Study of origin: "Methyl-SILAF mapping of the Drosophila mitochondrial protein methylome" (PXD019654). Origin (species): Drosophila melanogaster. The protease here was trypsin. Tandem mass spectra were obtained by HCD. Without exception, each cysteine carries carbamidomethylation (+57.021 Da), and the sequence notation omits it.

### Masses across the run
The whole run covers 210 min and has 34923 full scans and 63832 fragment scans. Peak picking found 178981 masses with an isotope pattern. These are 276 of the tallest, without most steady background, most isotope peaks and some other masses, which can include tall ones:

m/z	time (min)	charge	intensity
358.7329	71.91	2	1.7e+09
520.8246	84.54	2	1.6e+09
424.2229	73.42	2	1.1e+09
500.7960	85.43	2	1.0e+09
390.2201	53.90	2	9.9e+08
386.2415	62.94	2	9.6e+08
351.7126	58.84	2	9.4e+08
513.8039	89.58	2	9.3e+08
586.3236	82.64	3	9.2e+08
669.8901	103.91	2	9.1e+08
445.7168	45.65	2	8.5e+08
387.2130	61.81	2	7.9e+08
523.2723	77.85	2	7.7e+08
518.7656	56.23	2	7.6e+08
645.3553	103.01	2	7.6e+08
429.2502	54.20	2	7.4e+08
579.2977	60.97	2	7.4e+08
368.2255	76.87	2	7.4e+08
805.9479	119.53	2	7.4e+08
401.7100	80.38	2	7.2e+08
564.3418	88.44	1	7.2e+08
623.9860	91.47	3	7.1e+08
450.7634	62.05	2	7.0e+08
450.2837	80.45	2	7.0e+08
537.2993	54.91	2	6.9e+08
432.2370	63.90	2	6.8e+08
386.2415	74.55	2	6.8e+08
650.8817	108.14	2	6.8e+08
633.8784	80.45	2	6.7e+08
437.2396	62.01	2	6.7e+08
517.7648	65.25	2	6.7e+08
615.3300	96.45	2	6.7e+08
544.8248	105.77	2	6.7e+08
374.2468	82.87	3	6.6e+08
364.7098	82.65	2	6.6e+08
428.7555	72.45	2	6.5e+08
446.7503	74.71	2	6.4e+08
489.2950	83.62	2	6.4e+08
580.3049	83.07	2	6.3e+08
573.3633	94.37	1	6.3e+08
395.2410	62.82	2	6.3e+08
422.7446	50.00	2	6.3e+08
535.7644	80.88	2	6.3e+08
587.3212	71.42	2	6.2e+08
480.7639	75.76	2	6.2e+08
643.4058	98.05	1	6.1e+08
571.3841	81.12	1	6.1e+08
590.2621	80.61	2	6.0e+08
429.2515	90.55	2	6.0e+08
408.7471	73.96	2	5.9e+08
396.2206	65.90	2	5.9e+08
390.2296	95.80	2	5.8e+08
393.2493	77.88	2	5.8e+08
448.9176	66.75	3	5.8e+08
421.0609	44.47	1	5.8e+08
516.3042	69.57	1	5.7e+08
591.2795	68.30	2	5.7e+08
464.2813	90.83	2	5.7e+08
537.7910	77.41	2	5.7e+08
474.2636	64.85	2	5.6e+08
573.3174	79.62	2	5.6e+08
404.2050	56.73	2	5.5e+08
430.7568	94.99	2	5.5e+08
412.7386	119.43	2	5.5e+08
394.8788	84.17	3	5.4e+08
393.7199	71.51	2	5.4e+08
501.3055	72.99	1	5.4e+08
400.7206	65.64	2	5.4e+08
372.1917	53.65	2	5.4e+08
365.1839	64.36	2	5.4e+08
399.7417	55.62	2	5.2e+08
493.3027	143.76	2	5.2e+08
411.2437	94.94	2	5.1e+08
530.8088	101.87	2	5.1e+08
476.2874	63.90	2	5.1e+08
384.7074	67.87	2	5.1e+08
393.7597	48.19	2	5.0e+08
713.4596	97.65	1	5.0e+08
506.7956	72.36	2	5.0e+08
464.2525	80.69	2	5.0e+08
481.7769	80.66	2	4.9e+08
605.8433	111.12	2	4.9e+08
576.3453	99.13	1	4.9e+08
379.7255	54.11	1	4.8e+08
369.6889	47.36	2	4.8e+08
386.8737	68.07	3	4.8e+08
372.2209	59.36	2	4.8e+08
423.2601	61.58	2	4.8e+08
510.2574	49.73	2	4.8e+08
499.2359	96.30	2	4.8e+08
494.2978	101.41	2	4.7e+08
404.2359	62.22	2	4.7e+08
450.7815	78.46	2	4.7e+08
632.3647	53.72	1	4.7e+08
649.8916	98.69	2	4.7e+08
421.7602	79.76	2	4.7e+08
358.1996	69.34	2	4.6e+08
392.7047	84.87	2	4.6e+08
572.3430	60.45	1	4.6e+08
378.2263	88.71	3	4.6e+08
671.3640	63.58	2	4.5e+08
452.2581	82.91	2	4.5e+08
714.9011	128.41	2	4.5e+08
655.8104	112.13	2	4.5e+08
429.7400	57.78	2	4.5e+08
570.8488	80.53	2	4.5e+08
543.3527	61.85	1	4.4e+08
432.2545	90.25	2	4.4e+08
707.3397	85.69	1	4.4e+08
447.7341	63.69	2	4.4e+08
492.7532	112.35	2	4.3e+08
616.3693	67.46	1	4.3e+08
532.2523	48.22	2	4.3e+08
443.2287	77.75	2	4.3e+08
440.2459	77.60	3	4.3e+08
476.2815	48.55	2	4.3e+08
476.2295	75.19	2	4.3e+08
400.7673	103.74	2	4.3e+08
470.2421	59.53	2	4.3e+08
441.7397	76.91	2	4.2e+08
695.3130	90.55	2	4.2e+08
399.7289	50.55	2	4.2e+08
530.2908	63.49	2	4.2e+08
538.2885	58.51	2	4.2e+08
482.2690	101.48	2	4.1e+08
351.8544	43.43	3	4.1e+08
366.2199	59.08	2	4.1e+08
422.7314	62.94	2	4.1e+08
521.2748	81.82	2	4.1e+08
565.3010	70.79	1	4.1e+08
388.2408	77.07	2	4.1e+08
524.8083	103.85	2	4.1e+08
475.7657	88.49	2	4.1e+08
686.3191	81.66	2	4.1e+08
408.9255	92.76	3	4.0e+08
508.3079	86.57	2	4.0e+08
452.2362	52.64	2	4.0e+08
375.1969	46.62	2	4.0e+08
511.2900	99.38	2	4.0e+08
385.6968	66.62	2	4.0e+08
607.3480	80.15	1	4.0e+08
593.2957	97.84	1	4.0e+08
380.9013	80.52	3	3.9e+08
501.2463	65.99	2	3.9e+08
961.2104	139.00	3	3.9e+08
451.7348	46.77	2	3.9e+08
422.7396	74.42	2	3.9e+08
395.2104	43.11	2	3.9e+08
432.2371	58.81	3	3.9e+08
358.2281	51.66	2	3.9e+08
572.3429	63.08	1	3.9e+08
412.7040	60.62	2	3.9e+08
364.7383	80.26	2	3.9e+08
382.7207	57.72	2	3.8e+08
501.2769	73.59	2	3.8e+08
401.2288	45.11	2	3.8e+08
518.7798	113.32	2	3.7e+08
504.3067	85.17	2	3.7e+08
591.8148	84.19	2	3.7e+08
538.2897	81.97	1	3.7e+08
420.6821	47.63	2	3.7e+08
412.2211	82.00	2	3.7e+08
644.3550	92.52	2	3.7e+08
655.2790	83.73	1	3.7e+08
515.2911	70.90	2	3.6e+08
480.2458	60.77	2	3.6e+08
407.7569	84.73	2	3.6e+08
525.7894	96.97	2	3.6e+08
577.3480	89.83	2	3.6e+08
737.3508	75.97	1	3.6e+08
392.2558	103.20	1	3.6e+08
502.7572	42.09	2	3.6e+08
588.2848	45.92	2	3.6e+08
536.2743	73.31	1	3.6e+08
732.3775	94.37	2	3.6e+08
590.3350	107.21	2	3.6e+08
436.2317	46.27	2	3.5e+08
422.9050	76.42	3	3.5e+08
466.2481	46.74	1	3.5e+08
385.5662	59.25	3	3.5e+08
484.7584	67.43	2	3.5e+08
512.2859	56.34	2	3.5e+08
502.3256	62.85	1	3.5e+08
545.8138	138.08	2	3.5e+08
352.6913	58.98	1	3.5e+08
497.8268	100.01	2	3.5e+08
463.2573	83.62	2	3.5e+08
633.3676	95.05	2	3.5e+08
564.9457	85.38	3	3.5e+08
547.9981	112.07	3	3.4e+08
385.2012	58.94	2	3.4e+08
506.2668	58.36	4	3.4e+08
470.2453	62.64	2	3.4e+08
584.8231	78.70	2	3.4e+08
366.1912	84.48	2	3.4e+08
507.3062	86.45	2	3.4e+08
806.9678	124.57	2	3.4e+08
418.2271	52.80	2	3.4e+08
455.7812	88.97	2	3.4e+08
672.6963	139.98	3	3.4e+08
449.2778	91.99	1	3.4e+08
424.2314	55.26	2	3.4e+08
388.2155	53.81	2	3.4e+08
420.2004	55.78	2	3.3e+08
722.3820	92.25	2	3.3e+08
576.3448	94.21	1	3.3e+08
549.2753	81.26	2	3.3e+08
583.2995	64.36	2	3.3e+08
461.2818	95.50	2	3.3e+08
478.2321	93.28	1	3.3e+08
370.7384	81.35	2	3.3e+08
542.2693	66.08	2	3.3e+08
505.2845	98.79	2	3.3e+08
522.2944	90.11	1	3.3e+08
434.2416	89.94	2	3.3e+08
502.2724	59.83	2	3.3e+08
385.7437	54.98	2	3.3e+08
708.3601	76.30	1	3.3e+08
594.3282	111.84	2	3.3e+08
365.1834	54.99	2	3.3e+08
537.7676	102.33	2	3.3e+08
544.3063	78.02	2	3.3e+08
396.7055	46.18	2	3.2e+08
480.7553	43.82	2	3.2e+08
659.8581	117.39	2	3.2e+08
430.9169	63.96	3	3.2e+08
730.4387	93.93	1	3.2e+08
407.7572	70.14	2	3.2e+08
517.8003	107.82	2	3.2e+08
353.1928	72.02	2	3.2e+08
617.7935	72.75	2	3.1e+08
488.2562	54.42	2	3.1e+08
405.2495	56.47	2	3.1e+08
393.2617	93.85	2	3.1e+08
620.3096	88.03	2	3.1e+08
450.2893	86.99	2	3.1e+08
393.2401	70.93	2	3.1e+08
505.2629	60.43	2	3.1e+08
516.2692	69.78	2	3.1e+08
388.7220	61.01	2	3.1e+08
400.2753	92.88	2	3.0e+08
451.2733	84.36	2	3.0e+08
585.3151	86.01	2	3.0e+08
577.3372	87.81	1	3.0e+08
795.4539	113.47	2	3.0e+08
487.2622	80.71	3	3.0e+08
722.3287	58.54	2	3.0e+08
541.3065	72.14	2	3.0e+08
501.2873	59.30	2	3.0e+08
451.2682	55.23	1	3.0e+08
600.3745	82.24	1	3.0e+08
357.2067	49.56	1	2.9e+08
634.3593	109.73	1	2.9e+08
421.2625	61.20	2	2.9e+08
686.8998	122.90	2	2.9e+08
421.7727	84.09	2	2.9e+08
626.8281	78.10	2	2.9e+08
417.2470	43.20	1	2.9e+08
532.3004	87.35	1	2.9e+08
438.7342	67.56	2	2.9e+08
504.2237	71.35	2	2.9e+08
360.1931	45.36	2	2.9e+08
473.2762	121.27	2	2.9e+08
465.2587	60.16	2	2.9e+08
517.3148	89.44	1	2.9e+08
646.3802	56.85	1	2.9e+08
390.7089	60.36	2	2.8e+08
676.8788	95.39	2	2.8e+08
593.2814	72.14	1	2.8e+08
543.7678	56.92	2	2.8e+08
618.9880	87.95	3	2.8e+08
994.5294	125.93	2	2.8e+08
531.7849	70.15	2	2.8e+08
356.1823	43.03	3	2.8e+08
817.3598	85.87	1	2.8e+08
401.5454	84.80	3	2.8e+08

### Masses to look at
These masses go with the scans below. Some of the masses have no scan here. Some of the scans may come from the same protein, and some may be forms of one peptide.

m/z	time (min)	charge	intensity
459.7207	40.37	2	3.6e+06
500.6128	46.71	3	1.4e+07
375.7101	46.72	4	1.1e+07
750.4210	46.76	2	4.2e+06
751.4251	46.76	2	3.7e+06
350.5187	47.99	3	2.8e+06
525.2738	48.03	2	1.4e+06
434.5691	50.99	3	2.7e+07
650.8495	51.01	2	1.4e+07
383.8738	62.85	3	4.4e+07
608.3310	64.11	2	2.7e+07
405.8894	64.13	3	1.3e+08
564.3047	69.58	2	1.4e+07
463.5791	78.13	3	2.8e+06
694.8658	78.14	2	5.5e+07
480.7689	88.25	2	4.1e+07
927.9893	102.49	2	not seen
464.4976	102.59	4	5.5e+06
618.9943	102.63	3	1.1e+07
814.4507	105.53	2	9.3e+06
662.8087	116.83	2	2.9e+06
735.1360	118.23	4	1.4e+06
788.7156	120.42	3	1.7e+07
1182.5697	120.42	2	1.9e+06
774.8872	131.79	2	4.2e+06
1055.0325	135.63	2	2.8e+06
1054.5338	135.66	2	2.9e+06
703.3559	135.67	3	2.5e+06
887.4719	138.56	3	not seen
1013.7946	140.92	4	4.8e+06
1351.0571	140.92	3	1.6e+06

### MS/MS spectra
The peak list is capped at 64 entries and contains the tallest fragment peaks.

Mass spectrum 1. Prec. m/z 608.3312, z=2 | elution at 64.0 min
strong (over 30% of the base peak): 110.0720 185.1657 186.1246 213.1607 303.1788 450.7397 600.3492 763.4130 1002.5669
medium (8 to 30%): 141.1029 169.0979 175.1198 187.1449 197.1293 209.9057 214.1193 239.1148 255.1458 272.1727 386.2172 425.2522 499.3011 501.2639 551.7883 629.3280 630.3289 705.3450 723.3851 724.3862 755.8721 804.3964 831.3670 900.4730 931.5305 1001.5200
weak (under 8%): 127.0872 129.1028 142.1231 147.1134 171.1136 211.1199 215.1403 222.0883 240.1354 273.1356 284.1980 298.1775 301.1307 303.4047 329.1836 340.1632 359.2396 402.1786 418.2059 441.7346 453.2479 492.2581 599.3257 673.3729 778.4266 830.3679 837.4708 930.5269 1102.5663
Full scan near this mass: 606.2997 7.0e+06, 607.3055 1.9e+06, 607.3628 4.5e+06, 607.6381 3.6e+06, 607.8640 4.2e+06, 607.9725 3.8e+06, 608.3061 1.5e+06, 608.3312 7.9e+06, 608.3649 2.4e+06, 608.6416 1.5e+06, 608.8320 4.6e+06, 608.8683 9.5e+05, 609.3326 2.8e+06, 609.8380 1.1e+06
Ranking:
1. ITTHYTLNPR [very high]
Source protein: Electron transfer flavoprotein-ubiquinone oxidoreductase (Etf-QO, Q7JWF1)
Matched peaks:
ion	m/z
imm(H)	110.0720
y_1	175.1198
a_2	187.1449
b_2-H2O	197.1293
internal-TH-CO	211.1199
b_2	215.1403
internal-TH	239.1148
y_2-NH3	255.1458
y_2	272.1727
internal-HY-CO	273.1356
b_3-H2O	298.1775
internal-HY	301.1307
internal-TLN	329.1836
internal-TTH	340.1632
y_3	386.2172
internal-THY	402.1786
a_4	425.2522
y_7-H2O(2+)	441.7346
y_7(2+)	450.7397
b_4	453.2479
y_8-H2O(2+)	492.2581
y_4	499.3011
y_8(2+)	501.2639
y_9(2+)	551.7883
parent-H2O(2+)	599.3257
y_5	600.3492
y_6	763.4130
y_7	900.4730
y_8	1001.5200
y_9	1102.5663

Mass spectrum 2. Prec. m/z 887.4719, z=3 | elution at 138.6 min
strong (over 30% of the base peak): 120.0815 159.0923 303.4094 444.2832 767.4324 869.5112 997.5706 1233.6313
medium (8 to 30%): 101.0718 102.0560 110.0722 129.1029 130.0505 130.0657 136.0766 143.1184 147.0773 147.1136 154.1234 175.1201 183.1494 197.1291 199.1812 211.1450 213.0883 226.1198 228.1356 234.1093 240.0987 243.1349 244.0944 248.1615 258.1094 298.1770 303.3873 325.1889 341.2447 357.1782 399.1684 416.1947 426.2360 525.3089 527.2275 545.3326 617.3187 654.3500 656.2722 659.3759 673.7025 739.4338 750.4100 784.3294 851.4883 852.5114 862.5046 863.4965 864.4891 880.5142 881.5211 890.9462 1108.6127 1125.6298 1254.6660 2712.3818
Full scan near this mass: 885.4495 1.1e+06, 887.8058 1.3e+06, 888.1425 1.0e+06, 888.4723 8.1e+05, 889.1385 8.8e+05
Ranking:
1. PISLNELIPDWQEQGAPLNTPVTK [very high]
Source protein: Electron transfer flavoprotein-ubiquinone oxidoreductase (Etf-QO, Q7JWF1)
Matched peaks:
ion	m/z
imm(Q)	101.0718
imm(E)	102.0560
y_1-H2O	129.1029
y_1	147.1136
imm(W)	159.0923
a_2	183.1494
internal-PV	197.1291
b_2	211.1450
internal-PD	213.0883
internal-GAP	226.1198
internal-LN	228.1356
internal-QE-H2O	240.0987
internal-EL	243.1349
internal-NE	244.0944
y_2	248.1615
internal-QE	258.1094
b_3	298.1770
internal-PLN	325.1889
internal-LNE	357.1782
internal-PDW	399.1684
internal-PLNT	426.2360
y_4	444.2832
b_5	525.3089
internal-PDWQ	527.2275
y_5	545.3326
b_6	654.3500
internal-PDWQE	656.2722
y_6	659.3759
a_7	739.4338
b_7-NH3	750.4100
b_7	767.4324
internal-PDWQEQ	784.3294
b_8-H2O	862.5046
b_8-NH3	863.4965
y_8	869.5112
b_8	880.5142
y_16(2+)	890.9462
y_10	997.5706
y_11-NH3	1108.6127
y_11	1125.6298
y_12	1254.6660

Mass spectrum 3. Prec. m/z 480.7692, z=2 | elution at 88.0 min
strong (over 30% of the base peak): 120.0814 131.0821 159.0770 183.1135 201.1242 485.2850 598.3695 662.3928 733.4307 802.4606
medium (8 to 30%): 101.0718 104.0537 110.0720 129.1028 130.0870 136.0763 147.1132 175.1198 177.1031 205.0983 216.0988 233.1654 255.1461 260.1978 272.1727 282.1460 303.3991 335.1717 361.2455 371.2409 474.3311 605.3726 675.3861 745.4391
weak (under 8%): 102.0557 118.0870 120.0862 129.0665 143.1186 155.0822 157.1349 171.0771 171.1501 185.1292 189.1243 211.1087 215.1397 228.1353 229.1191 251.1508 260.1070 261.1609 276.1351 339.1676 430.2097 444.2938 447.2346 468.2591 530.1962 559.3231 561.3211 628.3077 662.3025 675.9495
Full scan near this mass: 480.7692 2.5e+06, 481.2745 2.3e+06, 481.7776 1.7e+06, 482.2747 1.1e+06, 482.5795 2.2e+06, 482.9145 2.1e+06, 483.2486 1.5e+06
Ranking:
1. SAGFLNVPR [very high]
Source protein: Electron transfer flavoprotein-ubiquinone oxidoreductase (Etf-QO, Q7JWF1)
Matched peaks:
ion	m/z
internal-AG-CO	101.0718
imm(F)	120.0814
internal-AG	129.0665
a_2	131.0821
b_2	159.0770
y_1	175.1198
internal-GF-CO	177.1031
internal-GF	205.0983
b_3	216.0988
internal-LN	228.1353
internal-FL-CO	233.1654
y_2-NH3	255.1461
internal-FL	261.1609
y_2	272.1727
internal-AGF	276.1351
y_3	371.2409
y_4-NH3	468.2591
y_4	485.2850
y_5	598.3695
y_6	745.4391
y_7	802.4606

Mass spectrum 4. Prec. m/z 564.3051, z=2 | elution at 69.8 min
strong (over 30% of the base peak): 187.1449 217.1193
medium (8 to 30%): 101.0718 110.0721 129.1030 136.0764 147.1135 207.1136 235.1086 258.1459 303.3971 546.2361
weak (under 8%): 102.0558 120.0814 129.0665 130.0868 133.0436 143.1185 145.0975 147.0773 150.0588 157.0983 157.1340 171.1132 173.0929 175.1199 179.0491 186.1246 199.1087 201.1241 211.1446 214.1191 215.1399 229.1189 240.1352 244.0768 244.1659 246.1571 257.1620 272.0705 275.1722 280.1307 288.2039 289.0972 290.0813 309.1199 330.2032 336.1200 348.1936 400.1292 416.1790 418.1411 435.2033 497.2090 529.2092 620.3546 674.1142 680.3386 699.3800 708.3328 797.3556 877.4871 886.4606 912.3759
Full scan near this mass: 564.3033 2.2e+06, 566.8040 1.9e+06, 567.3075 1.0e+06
Ranking: not identified

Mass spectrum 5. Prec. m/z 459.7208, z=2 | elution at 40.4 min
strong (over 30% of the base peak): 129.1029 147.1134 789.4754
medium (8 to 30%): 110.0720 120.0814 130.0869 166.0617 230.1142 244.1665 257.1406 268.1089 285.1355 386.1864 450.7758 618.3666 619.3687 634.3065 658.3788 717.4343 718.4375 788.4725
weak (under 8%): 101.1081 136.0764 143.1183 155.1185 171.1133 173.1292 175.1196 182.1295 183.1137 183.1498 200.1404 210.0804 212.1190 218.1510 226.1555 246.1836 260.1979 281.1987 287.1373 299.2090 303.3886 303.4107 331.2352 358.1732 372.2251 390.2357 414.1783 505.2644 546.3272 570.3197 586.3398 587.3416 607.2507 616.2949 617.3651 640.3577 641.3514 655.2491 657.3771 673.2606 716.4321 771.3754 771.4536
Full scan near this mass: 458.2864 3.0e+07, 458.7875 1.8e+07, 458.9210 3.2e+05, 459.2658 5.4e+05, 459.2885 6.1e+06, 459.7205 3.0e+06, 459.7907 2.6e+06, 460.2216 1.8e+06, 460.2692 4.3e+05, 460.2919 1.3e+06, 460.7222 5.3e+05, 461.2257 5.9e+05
Ranking:
1. FHEDGSVK [very high]
Source protein: Electron transfer flavoprotein-ubiquinone oxidoreductase (Etf-QO, Q7JWF1)
Matched peaks:
ion	m/z
imm(K)	101.1081
imm(H)	110.0720
imm(F)	120.0814
y_1-H2O	129.1029
y_1-NH3	130.0869
y_1	147.1134
y_2	246.1836
a_2	257.1406
b_2	285.1355
y_4-H2O	372.2251
y_7(2+)	386.1864
y_4	390.2357
b_3	414.1783
y_5	505.2644
y_6-H2O	616.2949
y_6	634.3065
b_6-H2O	655.2491
b_6	673.2606

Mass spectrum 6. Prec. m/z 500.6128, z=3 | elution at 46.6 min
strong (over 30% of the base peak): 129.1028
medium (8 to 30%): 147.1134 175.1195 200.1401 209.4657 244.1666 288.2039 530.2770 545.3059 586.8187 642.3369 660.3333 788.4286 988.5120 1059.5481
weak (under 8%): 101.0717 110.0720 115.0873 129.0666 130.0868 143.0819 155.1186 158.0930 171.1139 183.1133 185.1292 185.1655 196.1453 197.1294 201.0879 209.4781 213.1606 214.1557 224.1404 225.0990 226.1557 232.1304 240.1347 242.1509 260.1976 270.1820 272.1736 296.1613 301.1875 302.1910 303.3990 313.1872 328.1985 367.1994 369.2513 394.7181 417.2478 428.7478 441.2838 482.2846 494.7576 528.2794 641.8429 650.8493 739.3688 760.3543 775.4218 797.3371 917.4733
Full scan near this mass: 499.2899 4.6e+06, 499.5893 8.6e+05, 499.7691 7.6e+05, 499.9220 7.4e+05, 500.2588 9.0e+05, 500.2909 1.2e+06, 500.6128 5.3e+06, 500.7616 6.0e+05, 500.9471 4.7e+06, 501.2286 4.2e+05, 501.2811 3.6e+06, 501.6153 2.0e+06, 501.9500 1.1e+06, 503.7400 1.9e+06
Ranking:
1. AKQLAAEKDQEIR [very high]
Source protein: Electron transfer flavoprotein-ubiquinone oxidoreductase (Etf-QO, Q7JWF1)
Matched peaks:
ion	m/z
imm(Q)	101.0717
y_1-NH3	158.0930
y_1	175.1195
b_2-NH3	183.1133
b_2	200.1401
y_2	288.2039
internal-QLA	313.1872
b_3	328.1985
y_6(2+)	394.7181
y_3	417.2478
b_4	441.2838
y_8(2+)	494.7576
y_4-NH3	528.2794
y_9(2+)	530.2770
y_4	545.3059
y_10(2+)	586.8187
y_11-H2O(2+)	641.8429
y_11-NH3(2+)	642.3369
y_11(2+)	650.8493
y_5	660.3333
y_6	788.4286
y_7	917.4733
y_8	988.5120
y_9	1059.5481

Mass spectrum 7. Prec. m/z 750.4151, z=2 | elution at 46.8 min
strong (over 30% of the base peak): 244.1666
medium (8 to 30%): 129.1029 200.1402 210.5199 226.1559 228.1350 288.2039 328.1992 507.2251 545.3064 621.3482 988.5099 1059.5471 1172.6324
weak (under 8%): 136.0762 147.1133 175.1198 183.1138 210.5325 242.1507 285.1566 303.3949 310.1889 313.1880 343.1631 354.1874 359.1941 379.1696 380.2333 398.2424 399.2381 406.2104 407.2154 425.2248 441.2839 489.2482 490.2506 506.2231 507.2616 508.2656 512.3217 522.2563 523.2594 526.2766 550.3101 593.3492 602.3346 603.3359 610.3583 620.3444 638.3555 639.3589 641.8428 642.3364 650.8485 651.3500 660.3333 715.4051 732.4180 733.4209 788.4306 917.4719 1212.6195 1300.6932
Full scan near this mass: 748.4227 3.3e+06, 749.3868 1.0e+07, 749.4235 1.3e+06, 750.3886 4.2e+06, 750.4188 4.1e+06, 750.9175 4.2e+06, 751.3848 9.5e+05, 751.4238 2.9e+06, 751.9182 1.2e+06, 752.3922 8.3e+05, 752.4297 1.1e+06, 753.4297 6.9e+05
Same neutral mass as scan 6, at another charge and at about the same time. The peaks in common include scan 6's y_2, y_4, y_5, y_6, y_7, y_8, y_9 and y_11(2+).
Ranking:
1. AKQLAAEKDQEIR [very high]
Source protein: Electron transfer flavoprotein-ubiquinone oxidoreductase (Etf-QO, Q7JWF1)
Matched peaks:
ion	m/z
y_1	175.1198
b_2-NH3	183.1138
b_2	200.1402
y_2	288.2039
b_3-H2O	310.1889
internal-QLA	313.1880
b_3	328.1992
y_3-H2O	399.2381
b_4	441.2839
b_5	512.3217
y_4	545.3064
y_11-H2O(2+)	641.8428
y_11-NH3(2+)	642.3364
y_11(2+)	650.8485
y_11(2+)+i	651.3500
y_5	660.3333
y_6	788.4306
y_7	917.4719
y_8	988.5099
y_9	1059.5471
y_10	1172.6324
b_11	1212.6195
y_11	1300.6932

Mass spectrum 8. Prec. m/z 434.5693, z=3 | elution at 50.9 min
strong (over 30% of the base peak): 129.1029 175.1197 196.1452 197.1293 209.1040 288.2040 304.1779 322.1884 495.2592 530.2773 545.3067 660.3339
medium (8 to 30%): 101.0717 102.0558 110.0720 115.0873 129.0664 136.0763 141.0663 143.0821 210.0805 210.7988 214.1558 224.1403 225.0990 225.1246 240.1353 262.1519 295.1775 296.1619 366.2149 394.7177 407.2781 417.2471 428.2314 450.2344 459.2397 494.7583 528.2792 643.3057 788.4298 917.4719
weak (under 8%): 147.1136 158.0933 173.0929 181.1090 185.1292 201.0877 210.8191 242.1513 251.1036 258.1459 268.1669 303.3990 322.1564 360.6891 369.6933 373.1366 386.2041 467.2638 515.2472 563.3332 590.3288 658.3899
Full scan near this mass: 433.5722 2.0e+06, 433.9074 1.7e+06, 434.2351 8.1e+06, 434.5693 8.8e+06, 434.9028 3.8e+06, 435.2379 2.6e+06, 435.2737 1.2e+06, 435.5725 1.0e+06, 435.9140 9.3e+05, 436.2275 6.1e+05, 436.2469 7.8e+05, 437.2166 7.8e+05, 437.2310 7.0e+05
Ranking:
1. QLAAEKDQEIR with an M+1 precursor [very high]
Source protein: Electron transfer flavoprotein-ubiquinone oxidoreductase (Etf-QO, Q7JWF1)
Matched peaks:
ion	m/z
a_1	101.0717
imm(E)	102.0558
internal-AA-CO	115.0873
internal-AA	143.0821
y_1-NH3	158.0933
internal-AE-CO	173.0929
y_1	175.1197
internal-LA	185.1292
internal-AE	201.0877
a_2	214.1558
b_2-H2O	224.1403
b_2-NH3	225.1246
internal-EK-H2O	240.1353
b_2	242.1513
internal-EK	258.1459
y_2	288.2040
b_3-H2O	295.1775
b_3-NH3	296.1619
y_5-NH3(2+)	322.1564
b_4-H2O	366.2149
b_7-H2O(2+)	369.6933
internal-DQE	373.1366
y_6-NH3(2+)	386.2041
y_6(2+)	394.7177
y_3	417.2471
parent-H2O(3+)	428.2314
y_7-H2O(2+)	450.2344
y_7(2+)	459.2397
y_8(2+)	494.7583
b_5-H2O	495.2592
y_4-NH3	528.2792
y_9(2+)	530.2773
y_4	545.3067
y_5-NH3	643.3057
y_5	660.3339
y_6	788.4298
y_7	917.4719

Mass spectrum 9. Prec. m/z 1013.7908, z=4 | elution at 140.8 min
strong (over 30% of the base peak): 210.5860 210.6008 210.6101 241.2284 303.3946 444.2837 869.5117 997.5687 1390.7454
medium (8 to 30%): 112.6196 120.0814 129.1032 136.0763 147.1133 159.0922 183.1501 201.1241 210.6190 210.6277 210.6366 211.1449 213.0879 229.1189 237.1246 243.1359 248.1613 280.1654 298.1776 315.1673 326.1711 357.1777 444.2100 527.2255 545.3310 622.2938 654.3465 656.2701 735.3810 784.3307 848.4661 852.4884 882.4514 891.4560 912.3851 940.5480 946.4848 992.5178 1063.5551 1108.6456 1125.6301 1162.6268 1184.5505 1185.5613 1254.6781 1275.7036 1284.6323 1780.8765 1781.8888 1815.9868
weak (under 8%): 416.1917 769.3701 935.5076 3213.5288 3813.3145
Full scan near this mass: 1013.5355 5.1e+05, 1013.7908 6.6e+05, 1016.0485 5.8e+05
Ranking:
1. AAEVGGHILSGAVIDPISLNELIPDWQEQGAPLNTPVTK with an M+2 precursor [high]
Source protein: Electron transfer flavoprotein-ubiquinone oxidoreductase (Etf-QO, Q7JWF1)
Matched peaks:
ion	m/z
y_1-H2O	129.1032
y_1	147.1133
imm(W)	159.0922
y_2	248.1613
internal-PIS-H2O	280.1654
internal-PIS	298.1776
internal-SLN	315.1673
internal-IDP	326.1711
internal-LNE	357.1777
internal-SLNE	444.2100
y_4	444.2837
internal-PDWQ	527.2255
y_5	545.3310
b_7	622.2938
internal-PISLNE	654.3465
internal-PDWQE	656.2701
b_8	735.3810
internal-PDWQEQ	784.3307
b_9	848.4661
y_8-NH3	852.4884
y_8	869.5117
y_9	940.5480
b_11	992.5178
y_10	997.5687
b_12	1063.5551
y_11	1125.6301
b_13	1162.6268
y_12	1254.6781
b_14	1275.7036
b_15	1390.7454
y_16	1780.8765
y_16+i	1781.8888

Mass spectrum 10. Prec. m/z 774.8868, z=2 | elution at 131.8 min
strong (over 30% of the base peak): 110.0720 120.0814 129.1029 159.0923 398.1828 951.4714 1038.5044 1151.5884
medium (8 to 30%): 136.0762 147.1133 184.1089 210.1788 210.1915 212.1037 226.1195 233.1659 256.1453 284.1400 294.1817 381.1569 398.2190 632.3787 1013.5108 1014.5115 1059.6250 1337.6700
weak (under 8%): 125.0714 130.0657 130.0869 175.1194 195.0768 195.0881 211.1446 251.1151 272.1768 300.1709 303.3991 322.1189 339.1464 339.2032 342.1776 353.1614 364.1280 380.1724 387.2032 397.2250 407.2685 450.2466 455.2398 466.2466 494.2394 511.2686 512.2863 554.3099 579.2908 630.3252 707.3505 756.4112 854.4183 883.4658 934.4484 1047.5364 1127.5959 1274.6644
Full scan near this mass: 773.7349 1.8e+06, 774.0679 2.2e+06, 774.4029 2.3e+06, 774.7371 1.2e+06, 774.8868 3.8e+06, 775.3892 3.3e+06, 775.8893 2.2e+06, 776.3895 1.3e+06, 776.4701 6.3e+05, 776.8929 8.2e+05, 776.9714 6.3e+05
Ranking:
1. NPWLSPFQEFQR [very high]
Source protein: Electron transfer flavoprotein-ubiquinone oxidoreductase (Etf-QO, Q7JWF1)
Matched peaks:
ion	m/z
imm(F)	120.0814
imm(W)	159.0923
y_1	175.1194
a_2	184.1089
b_2-NH3	195.0768
b_2	212.1037
internal-PW-CO	256.1453
internal-WL-CO	272.1768
internal-PW	284.1400
internal-WL	300.1709
b_3-H2O	380.1724
b_3-NH3	381.1569
internal-WLS	387.2032
internal-PWL	397.2250
b_3	398.1828
y_3	450.2466
b_4-NH3	494.2394
b_4	511.2686
y_4	579.2908
y_5	707.3505
y_6	854.4183
y_7-NH3	934.4484
y_7	951.4714
y_8	1038.5044
y_9	1151.5884
y_10	1337.6700

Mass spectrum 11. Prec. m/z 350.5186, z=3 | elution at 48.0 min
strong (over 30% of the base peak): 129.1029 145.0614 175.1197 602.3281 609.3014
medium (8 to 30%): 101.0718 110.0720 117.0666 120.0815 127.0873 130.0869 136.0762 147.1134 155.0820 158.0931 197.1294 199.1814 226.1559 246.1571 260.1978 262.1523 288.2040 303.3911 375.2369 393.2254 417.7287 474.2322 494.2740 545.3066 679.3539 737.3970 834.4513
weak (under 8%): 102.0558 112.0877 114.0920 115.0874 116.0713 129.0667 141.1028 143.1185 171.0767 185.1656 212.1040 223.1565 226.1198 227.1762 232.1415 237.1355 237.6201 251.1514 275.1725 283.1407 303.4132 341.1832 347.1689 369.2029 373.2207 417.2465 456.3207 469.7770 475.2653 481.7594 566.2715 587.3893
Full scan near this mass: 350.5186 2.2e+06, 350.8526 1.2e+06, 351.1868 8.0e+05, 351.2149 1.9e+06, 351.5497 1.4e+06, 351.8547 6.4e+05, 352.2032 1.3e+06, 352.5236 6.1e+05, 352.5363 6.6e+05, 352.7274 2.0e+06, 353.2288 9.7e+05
Ranking:
1. SGAPKDTFAR [very high]
Source protein: Electron transfer flavoprotein-ubiquinone oxidoreductase (Etf-QO, Q7JWF1)
Matched peaks:
ion	m/z
imm(R-NH3)	112.0877
a_2	117.0666
imm(F)	120.0815
b_2	145.0614
y_1-NH3	158.0931
y_1	175.1197
internal-GAP	226.1198
y_2	246.1571
internal-PKD	341.1832
y_6(2+)	369.2029
y_3	393.2254
y_7(2+)	417.7287
y_9(2+)	481.7594
y_4	494.2740
y_5	609.3014
y_6	737.3970
y_7	834.4513

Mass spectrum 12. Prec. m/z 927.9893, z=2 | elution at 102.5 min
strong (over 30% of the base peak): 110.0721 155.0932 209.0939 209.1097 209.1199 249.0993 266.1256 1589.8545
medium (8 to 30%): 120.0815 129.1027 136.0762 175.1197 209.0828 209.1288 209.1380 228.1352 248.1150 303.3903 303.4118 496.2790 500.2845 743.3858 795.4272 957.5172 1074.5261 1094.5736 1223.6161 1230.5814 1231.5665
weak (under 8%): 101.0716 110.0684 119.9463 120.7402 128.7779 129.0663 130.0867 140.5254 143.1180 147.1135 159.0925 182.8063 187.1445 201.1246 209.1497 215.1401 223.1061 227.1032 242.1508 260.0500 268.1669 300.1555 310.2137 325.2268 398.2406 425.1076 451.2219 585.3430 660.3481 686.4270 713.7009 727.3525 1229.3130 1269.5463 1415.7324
Ranking:
1. HQPGLVEHTIGWPLDR [high]
Source protein: Electron transfer flavoprotein-ubiquinone oxidoreductase (Etf-QO, Q7JWF1)
Matched peaks:
ion	m/z
imm(Q)	101.0716
imm(H)	110.0721
imm(W)	159.0925
y_1	175.1197
b_2-H2O	248.1150
b_2-NH3	249.0993
b_2	266.1256
internal-PGL	268.1669
internal-PGLVE	496.2790
y_4	500.2845
y_6	743.3858
y_14(2+)	795.4272
y_8	957.5172
y_9	1094.5736
y_10	1223.6161
y_14	1589.8545

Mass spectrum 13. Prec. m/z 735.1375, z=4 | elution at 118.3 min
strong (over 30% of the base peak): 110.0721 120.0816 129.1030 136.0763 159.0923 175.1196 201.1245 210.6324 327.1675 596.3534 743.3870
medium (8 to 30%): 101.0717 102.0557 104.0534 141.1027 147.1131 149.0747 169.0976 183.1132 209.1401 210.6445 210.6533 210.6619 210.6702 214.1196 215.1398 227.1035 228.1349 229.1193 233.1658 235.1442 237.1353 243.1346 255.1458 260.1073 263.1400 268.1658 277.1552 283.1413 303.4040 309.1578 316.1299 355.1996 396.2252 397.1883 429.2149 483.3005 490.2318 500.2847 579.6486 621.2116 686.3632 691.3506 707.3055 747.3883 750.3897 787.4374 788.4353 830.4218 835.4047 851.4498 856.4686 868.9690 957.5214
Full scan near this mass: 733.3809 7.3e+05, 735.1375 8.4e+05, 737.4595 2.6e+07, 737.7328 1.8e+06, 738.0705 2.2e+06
Ranking:
1. EVWEIAPEKHQPGLVEHTIGWPLDR with an M+1 precursor [high]
Source protein: Electron transfer flavoprotein-ubiquinone oxidoreductase (Etf-QO, Q7JWF1)
Matched peaks:
ion	m/z
imm(Q)	101.0717
a_1	102.0557
imm(H)	110.0721
imm(W)	159.0923
y_1	175.1196
a_2	201.1245
b_2	229.1193
internal-PGL	268.1658
internal-QPG	283.1413
internal-PEK	355.1996
internal-QPGL	396.2252
b_3-H2O	397.1883
internal-WEI	429.2149
y_4	500.2847
y_5	686.3632
y_6	743.3870
y_7	856.4686
y_8	957.5214

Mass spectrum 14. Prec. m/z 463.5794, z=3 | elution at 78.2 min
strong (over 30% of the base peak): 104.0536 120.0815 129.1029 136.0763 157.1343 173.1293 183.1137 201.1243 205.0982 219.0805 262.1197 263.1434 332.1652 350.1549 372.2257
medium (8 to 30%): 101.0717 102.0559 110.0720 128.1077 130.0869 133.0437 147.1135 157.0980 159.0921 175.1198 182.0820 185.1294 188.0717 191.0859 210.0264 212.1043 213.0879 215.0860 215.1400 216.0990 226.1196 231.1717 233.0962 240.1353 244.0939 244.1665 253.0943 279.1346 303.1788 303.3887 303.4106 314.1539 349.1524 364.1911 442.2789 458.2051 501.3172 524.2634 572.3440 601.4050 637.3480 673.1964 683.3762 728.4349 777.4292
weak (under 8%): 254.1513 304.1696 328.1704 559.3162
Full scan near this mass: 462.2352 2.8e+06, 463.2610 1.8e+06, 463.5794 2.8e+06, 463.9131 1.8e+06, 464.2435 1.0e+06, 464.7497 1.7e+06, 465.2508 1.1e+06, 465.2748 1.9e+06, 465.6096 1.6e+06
Ranking:
1. AINEGGFQSLPQK [high]
Source protein: Electron transfer flavoprotein-ubiquinone oxidoreductase (Etf-QO, Q7JWF1)
Matched peaks:
ion	m/z
imm(Q)	101.0717
imm(E)	102.0559
imm(F)	120.0815
y_1-H2O	129.1029
y_1-NH3	130.0869
y_1	147.1135
a_2	157.1343
b_2	185.1294
internal-EGG	244.0939
internal-GGF	262.1197
y_10(3+)	364.1911
y_3	372.2257
y_5	572.3440
y_6-NH3	683.3762

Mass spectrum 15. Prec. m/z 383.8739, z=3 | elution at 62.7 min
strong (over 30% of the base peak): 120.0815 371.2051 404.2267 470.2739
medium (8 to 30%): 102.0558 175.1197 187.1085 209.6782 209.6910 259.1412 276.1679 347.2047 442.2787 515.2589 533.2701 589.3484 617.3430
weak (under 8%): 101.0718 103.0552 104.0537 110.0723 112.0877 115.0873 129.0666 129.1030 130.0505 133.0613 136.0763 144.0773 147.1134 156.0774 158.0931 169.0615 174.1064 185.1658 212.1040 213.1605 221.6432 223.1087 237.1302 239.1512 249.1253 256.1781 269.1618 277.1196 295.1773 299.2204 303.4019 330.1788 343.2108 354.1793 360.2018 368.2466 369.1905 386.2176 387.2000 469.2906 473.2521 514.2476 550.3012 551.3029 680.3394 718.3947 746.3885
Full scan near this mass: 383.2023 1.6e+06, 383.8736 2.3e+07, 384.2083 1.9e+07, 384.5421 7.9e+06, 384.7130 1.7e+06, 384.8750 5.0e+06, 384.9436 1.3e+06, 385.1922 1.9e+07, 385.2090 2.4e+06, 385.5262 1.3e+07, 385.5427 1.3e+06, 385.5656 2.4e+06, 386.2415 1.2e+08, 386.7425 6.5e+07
Ranking:
1. VRDVFEGATR [very high]
Source protein: Electron transfer flavoprotein-ubiquinone oxidoreductase (Etf-QO, Q7JWF1)
Matched peaks:
ion	m/z
internal-GA-CO	101.0718
imm(E)	102.0558
imm(R-NH3)	112.0877
imm(F)	120.0815
internal-GA	129.0666
y_1-NH3	158.0931
y_3(2+)	174.1064
y_1	175.1197
b_2-NH3	239.1512
internal-FE-CO	249.1253
b_2	256.1781
y_2-NH3	259.1412
y_2	276.1679
internal-FE	277.1196
y_3-NH3	330.1788
a_3	343.2108
y_3	347.2047
b_3-NH3	354.1793
b_3	371.2051
y_4-H2O	386.2176
y_4-NH3	387.2000
y_4	404.2267
a_4	442.2787
b_4	470.2739
y_5-H2O	515.2589
y_5	533.2701
a_5	589.3484
b_5	617.3430
y_6	680.3394
a_6	718.3947
b_6	746.3885

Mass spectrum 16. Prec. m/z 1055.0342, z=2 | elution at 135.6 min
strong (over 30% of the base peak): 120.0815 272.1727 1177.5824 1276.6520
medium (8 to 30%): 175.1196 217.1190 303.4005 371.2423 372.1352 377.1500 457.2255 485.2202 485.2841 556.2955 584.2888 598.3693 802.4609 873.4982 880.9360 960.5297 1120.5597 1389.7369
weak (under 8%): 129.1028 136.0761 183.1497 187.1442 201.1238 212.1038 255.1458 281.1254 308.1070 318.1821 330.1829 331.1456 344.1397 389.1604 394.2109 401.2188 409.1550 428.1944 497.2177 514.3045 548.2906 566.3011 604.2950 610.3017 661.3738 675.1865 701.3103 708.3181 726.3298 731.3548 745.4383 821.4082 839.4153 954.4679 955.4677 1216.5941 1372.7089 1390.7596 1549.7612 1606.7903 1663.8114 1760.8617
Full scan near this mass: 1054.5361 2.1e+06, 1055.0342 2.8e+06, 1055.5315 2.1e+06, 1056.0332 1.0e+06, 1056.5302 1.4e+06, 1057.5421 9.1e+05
Ranking:
1. LSFPGGCLVGCSAGFLNVPR with an M+1 precursor [very high]
Source protein: Electron transfer flavoprotein-ubiquinone oxidoreductase (Etf-QO, Q7JWF1)
Matched peaks:
ion	m/z
imm(F)	120.0815
y_1	175.1196
b_2	201.1238
internal-PGG	212.1038
y_2-NH3	255.1458
y_2	272.1727
internal-GFL	318.1821
b_3-H2O	330.1829
internal-GCL	331.1456
y_3	371.2423
internal-PGGC	372.1352
internal-PGGCL	485.2202
y_4	485.2841
internal-PGGCLV	584.2888
y_5	598.3693
b_7-H2O	701.3103
y_6	745.4383
y_7	802.4609
y_8	873.4982
y_17(2+)	880.9360
y_18(2+)	954.4679
y_9	960.5297
y_10	1120.5597
y_11	1177.5824
y_12	1276.6520
y_13-NH3	1372.7089
y_13	1389.7369
y_14	1549.7612
y_15	1606.7903
y_16	1663.8114
y_17	1760.8617

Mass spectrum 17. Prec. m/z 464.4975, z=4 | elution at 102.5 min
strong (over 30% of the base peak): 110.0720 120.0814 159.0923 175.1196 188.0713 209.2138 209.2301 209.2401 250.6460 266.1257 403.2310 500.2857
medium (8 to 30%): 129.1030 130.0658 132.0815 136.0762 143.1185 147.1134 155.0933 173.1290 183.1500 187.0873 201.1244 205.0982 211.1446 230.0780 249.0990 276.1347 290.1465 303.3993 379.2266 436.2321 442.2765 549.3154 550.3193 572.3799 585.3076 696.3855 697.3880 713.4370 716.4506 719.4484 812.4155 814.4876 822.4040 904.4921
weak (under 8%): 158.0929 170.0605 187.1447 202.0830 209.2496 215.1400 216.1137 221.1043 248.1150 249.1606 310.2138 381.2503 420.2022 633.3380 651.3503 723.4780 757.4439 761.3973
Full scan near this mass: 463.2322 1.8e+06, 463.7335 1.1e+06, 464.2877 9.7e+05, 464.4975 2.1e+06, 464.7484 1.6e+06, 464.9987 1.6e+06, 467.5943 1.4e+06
Same neutral mass as scan 12, in a different charge state and at about the same time. The peaks in common include that scan's b_2, y_1 and y_4.
Ranking:
1. HQPGLVEHTIGWPLDR [very high]
Source protein: Electron transfer flavoprotein-ubiquinone oxidoreductase (Etf-QO, Q7JWF1)
Matched peaks:
ion	m/z
imm(H)	110.0720
y_1-NH3	158.0929
imm(W)	159.0923
y_1	175.1196
internal-PL-CO	183.1500
internal-TI-CO	187.1447
internal-PL	211.1446
internal-TI	215.1400
b_2-H2O	248.1150
b_2-NH3	249.0990
y_4(2+)	250.6460
b_2	266.1257
y_2	290.1465
y_3	403.2310
b_4	420.2022
y_4	500.2857
b_11(2+)	585.3076
internal-PGLVEH	633.3380
b_7	761.3973

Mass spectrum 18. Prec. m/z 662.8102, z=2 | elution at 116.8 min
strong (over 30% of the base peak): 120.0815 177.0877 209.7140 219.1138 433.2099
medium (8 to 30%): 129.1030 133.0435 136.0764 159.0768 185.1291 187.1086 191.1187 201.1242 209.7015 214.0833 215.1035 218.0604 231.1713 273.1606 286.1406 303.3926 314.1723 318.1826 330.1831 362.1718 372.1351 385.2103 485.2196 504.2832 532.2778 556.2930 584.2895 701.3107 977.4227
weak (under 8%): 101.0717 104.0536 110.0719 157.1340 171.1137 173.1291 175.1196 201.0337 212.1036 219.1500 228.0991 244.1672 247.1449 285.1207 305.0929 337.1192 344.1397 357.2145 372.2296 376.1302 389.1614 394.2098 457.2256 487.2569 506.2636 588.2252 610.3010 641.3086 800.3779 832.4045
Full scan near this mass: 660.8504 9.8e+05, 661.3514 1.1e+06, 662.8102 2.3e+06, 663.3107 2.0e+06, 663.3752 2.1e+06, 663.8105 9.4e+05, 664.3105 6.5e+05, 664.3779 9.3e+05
Ranking:
1. LSFPGGCLVGCSA [high]
Source protein: Electron transfer flavoprotein-ubiquinone oxidoreductase (Etf-QO, Q7JWF1)
Matched peaks:
ion	m/z
imm(F)	120.0815
imm(C(cam))	133.0435
y_2-H2O	159.0768
a_2	173.1291
y_2	177.0877
b_2	201.1242
internal-PGG	212.1036
internal-GCS	305.0929
b_3-H2O	330.1831
y_3	337.1192
internal-PGGC	372.1351
y_4-H2O	376.1302
internal-PGGCL	485.2196
internal-PGGCLV	584.2895
b_7-H2O	701.3107
b_8	832.4045
y_10	977.4227

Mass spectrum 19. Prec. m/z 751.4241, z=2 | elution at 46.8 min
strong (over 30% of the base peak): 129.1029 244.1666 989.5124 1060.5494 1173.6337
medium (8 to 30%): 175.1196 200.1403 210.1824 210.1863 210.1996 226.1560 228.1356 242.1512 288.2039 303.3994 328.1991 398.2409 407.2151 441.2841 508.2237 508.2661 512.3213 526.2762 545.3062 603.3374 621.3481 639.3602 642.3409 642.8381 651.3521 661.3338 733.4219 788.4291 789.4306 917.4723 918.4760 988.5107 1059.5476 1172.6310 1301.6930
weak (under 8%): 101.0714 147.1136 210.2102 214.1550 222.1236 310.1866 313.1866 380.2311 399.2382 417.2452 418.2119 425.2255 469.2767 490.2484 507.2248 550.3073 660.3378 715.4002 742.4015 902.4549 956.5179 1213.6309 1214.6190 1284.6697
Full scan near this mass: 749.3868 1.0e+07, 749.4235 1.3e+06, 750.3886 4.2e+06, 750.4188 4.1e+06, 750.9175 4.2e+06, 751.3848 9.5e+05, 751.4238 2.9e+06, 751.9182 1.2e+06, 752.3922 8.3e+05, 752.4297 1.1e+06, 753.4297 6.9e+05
Ranking:
1. AKQLAAEKDQEIR with an M+2 precursor [high]
Source protein: Electron transfer flavoprotein-ubiquinone oxidoreductase (Etf-QO, Q7JWF1)
Matched peaks:
ion	m/z
imm(Q)	101.0714
y_1	175.1196
b_2	200.1403
y_2	288.2039
b_3-H2O	310.1866
internal-QLA	313.1866
b_3	328.1991
y_3-H2O	399.2382
y_3	417.2452
b_4	441.2841
b_5	512.3213
y_4	545.3062
y_11-NH3(2+)	642.3409
y_11-NH3(2+)+i	642.8381
y_5	660.3378
y_6	788.4291
y_6+i	789.4306
y_7	917.4723
y_7+i	918.4760
y_8	988.5107
y_8+i	989.5124
y_9	1059.5476
y_9+i	1060.5494
y_10	1172.6310
y_10+i	1173.6337

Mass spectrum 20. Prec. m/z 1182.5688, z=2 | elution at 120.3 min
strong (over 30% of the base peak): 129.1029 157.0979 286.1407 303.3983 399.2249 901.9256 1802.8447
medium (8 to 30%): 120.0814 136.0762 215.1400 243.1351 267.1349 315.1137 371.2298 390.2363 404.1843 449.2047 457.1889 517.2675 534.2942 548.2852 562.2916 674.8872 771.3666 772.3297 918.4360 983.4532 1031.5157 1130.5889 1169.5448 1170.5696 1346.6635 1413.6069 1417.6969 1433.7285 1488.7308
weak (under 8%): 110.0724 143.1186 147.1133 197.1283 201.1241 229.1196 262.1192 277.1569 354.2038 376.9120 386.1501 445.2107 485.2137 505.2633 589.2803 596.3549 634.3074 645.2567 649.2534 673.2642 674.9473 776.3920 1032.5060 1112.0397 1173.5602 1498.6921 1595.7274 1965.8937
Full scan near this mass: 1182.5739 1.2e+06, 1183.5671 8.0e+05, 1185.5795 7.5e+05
Compared with scan 5, the neutral mass is about 1445.70 Da heavier. The peaks in common include that scan's y_1, y_4, y_5 and y_6.
Ranking:
1. GVEIYPGCAASEVLFHEDGSVK [very high]
Source protein: Electron transfer flavoprotein-ubiquinone oxidoreductase (Etf-QO, Q7JWF1)
Matched peaks:
ion	m/z
imm(H)	110.0724
imm(F)	120.0814
a_2	129.1029
imm(Y)	136.0762
y_1	147.1133
b_2	157.0979
internal-VE-CO	201.1241
internal-EI-CO	215.1400
internal-VE	229.1196
internal-EI	243.1351
internal-IY	277.1569
b_3	286.1407
internal-PGC	315.1137
a_4	371.2298
internal-PGCA	386.1501
y_4	390.2363
b_4	399.2249
internal-PGCAA	457.1889
y_5	505.2633
a_5	534.2942
b_5	562.2916
y_6	634.3074
y_7	771.3666
y_17(2+)	901.9256
y_8	918.4360
y_18(2+)	983.4532
y_9	1031.5157
y_10	1130.5889
parent-H2O(2+)	1173.5602
y_12	1346.6635
y_13	1417.6969
y_14	1488.7308
y_17	1802.8447
y_18	1965.8937

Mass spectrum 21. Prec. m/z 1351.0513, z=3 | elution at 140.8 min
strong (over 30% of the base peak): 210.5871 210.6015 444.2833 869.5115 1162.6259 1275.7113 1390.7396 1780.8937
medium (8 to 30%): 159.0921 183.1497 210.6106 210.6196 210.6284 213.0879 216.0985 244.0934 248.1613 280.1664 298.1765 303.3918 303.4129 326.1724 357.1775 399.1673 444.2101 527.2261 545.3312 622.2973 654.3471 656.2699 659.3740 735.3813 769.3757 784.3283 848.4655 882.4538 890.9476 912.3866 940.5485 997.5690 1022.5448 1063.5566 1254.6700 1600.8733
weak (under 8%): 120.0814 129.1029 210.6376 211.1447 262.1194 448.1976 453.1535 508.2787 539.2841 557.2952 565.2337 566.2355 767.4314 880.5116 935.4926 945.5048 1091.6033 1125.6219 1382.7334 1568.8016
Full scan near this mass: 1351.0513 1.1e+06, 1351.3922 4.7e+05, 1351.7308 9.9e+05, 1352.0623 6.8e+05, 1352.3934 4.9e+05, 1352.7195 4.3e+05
Ranking:
1. AAEVGGHILSGAVIDPISLNELIPDWQEQGAPLNTPVTK with an M+1 precursor [very high]
Source protein: Electron transfer flavoprotein-ubiquinone oxidoreductase (Etf-QO, Q7JWF1)
Matched peaks:
ion	m/z
y_1-H2O	129.1029
imm(W)	159.0921
internal-PI-CO	183.1497
internal-PI	211.1447
internal-DP	213.0879
internal-NT	216.0985
internal-NE	244.0934
y_2	248.1613
internal-PIS-H2O	280.1664
internal-PIS	298.1765
internal-IDP	326.1724
internal-LNE	357.1775
internal-PDW	399.1673
internal-SLNE	444.2101
y_4	444.2833
internal-PDWQ	527.2261
y_5	545.3312
b_7	622.2973
internal-PISLNE	654.3471
internal-PDWQE	656.2699
y_6	659.3740
b_8	735.3813
internal-PDWQEQ	784.3283
b_9	848.4655
y_8	869.5115
y_16(2+)	890.9476
b_10	935.4926
y_9	940.5485
y_10	997.5690
b_21(2+)	1022.5448
b_12	1063.5566
y_11	1125.6219
b_13	1162.6259
y_12	1254.6700
b_14	1275.7113
y_13	1382.7334
b_15	1390.7396
y_14	1568.8016
b_17	1600.8733
y_16	1780.8937

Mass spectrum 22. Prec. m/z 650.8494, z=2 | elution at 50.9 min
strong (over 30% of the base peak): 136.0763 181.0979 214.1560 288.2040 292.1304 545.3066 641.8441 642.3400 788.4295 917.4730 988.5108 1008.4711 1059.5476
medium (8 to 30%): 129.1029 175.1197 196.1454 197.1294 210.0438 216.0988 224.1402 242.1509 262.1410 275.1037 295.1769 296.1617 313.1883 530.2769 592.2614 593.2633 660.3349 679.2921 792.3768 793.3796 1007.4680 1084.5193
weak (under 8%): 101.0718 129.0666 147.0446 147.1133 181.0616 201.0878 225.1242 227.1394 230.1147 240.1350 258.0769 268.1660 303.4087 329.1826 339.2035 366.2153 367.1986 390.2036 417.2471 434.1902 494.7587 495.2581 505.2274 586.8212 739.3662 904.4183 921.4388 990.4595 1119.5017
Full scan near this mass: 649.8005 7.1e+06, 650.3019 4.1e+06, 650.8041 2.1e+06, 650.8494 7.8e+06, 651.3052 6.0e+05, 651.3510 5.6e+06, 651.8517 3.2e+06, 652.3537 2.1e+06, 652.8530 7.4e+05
Relative to scan 7, the neutral mass is about 199.13 Da lighter. Recurring here: scan 7's y_1, y_2, y_4, y_5, y_6, y_7, y_8 and y_9. Shifted by that mass: that scan's b_4 to 242.1509 (b_2 here), b_5 to 313.1883 (b_3 here).
Ranking:
1. QLAAEKDQEIR [very high]
Source protein: Electron transfer flavoprotein-ubiquinone oxidoreductase (Etf-QO, Q7JWF1)
Matched peaks:
ion	m/z
a_1	101.0718
y_1	175.1197
internal-AE	201.0878
a_2	214.1560
b_2-H2O	224.1402
b_2-NH3	225.1242
b_2	242.1509
y_2	288.2040
b_3-H2O	295.1769
b_3-NH3	296.1617
b_3	313.1883
internal-AEK	329.1826
b_4-H2O	366.2153
b_4-NH3	367.1986
y_3	417.2471
y_8(2+)	494.7587
b_5-H2O	495.2581
y_9(2+)	530.2769
y_4	545.3066
y_10(2+)	586.8212
parent-H2O(2+)	641.8441
parent-NH3(2+)	642.3400
y_5	660.3349
b_7-NH3	739.3662
y_6	788.4295
y_7	917.4730
y_8	988.5108
y_9	1059.5476
Probably mixed in: YQSQLSSAGDDK (2+), giving y_1 147.1133, y_2 262.1410, b_2 292.1304, y_4 434.1902, y_5 505.2274, y_6 592.2614, y_7 679.2921, y_8 792.3768, y_10 1007.4680

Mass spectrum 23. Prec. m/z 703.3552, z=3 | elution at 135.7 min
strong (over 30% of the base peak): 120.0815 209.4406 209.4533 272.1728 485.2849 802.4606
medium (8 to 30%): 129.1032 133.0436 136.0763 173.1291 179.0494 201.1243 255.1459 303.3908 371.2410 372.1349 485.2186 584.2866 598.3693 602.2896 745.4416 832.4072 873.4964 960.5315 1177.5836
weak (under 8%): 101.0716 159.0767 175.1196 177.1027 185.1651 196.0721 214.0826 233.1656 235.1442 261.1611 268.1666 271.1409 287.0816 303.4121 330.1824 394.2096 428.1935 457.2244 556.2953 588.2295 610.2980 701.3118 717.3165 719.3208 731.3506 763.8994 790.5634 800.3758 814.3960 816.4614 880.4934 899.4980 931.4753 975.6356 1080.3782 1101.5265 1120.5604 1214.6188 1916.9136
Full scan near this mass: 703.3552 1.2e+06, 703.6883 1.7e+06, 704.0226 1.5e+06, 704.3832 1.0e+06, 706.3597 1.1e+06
Against scan 18, the neutral mass is about 783.44 Da heavier. The peaks in common include scan 18's b_2 and b_8. Moved by the same mass: scan 18's y_2 to 960.5315 (y_9 here), y_3 to 1120.5604 (y_10 here).
Ranking:
1. LSFPGGCLVGCSAGFLNVPR [very high]
Source protein: Electron transfer flavoprotein-ubiquinone oxidoreductase (Etf-QO, Q7JWF1)
Matched peaks:
ion	m/z
imm(F)	120.0815
imm(C(cam))	133.0436
internal-SA	159.0767
a_2	173.1291
y_1	175.1196
b_2	201.1243
internal-FL-CO	233.1656
y_2-NH3	255.1459
internal-FL	261.1611
y_2	272.1728
b_3-H2O	330.1824
y_3	371.2410
internal-PGGC	372.1349
internal-PGGCL	485.2186
y_4	485.2849
internal-PGGCLV	584.2866
y_5	598.3693
b_7-H2O	701.3118
b_7	719.3208
y_6	745.4416
y_7	802.4606
b_8-H2O	814.3960
b_8	832.4072
y_8	873.4964
b_9	931.4753
y_9	960.5315
y_10	1120.5604
y_11	1177.5836
b_19-NH3	1916.9136
Probably mixed in: TVKQPVYVSDVAQAIINAAKDPDSAGR (4+), giving y_6 602.2896, y_7 717.3165, b_7 816.4614, y_11 1101.5265, y_12 1214.6188

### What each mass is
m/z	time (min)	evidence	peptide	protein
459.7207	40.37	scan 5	FHEDGSVK	Etf-QO
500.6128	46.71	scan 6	AKQLAAEKDQEIR	Etf-QO
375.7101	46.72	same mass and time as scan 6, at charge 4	AKQLAAEKDQEIR	Etf-QO
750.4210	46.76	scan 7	AKQLAAEKDQEIR	Etf-QO
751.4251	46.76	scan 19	AKQLAAEKDQEIR with an M+2 precursor	Etf-QO
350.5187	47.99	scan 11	SGAPKDTFAR	Etf-QO
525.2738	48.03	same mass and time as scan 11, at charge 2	SGAPKDTFAR	Etf-QO
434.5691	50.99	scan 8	QLAAEKDQEIR with an M+1 precursor	Etf-QO
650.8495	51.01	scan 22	QLAAEKDQEIR	Etf-QO
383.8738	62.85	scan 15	VRDVFEGATR	Etf-QO
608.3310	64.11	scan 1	ITTHYTLNPR	Etf-QO
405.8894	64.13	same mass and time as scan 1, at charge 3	ITTHYTLNPR	Etf-QO
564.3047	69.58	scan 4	unknown	-
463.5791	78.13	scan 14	AINEGGFQSLPQK	Etf-QO
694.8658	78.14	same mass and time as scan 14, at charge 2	AINEGGFQSLPQK	Etf-QO
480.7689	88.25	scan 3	SAGFLNVPR	Etf-QO
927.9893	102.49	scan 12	HQPGLVEHTIGWPLDR	Etf-QO
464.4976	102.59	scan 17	HQPGLVEHTIGWPLDR	Etf-QO
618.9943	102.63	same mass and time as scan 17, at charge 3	HQPGLVEHTIGWPLDR	Etf-QO
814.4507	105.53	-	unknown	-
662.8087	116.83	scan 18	LSFPGGCLVGCSA	Etf-QO
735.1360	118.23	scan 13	EVWEIAPEKHQPGLVEHTIGWPLDR with an M+1 precursor	Etf-QO
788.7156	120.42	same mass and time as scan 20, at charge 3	GVEIYPGCAASEVLFHEDGSVK	Etf-QO
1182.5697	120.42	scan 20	GVEIYPGCAASEVLFHEDGSVK	Etf-QO
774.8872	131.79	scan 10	NPWLSPFQEFQR	Etf-QO
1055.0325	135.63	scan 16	LSFPGGCLVGCSAGFLNVPR with an M+1 precursor	Etf-QO
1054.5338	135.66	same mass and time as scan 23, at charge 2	LSFPGGCLVGCSAGFLNVPR	Etf-QO
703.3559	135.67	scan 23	LSFPGGCLVGCSAGFLNVPR	Etf-QO
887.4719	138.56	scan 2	PISLNELIPDWQEQGAPLNTPVTK	Etf-QO
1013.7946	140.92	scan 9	AAEVGGHILSGAVIDPISLNELIPDWQEQGAPLNTPVTK with an M+2 precursor	Etf-QO
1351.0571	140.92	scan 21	AAEVGGHILSGAVIDPISLNELIPDWQEQGAPLNTPVTK with an M+1 precursor	Etf-QO

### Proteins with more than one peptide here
- Scans 1, 2, 3, 5, 6, 7, 8, 9, 10, 11, 12, 13, 14, 15, 16, 17, 18, 19, 20, 21, 22 and 23: 16 peptides of Electron transfer flavoprotein-ubiquinone oxidoreductase (Etf-QO, Q7JWF1). These scans cover residues 31-40, 76-88, 95-133, 180-201, 213-222, 266-290, 320-331, 338-347 and 354-386 of its 604 residues.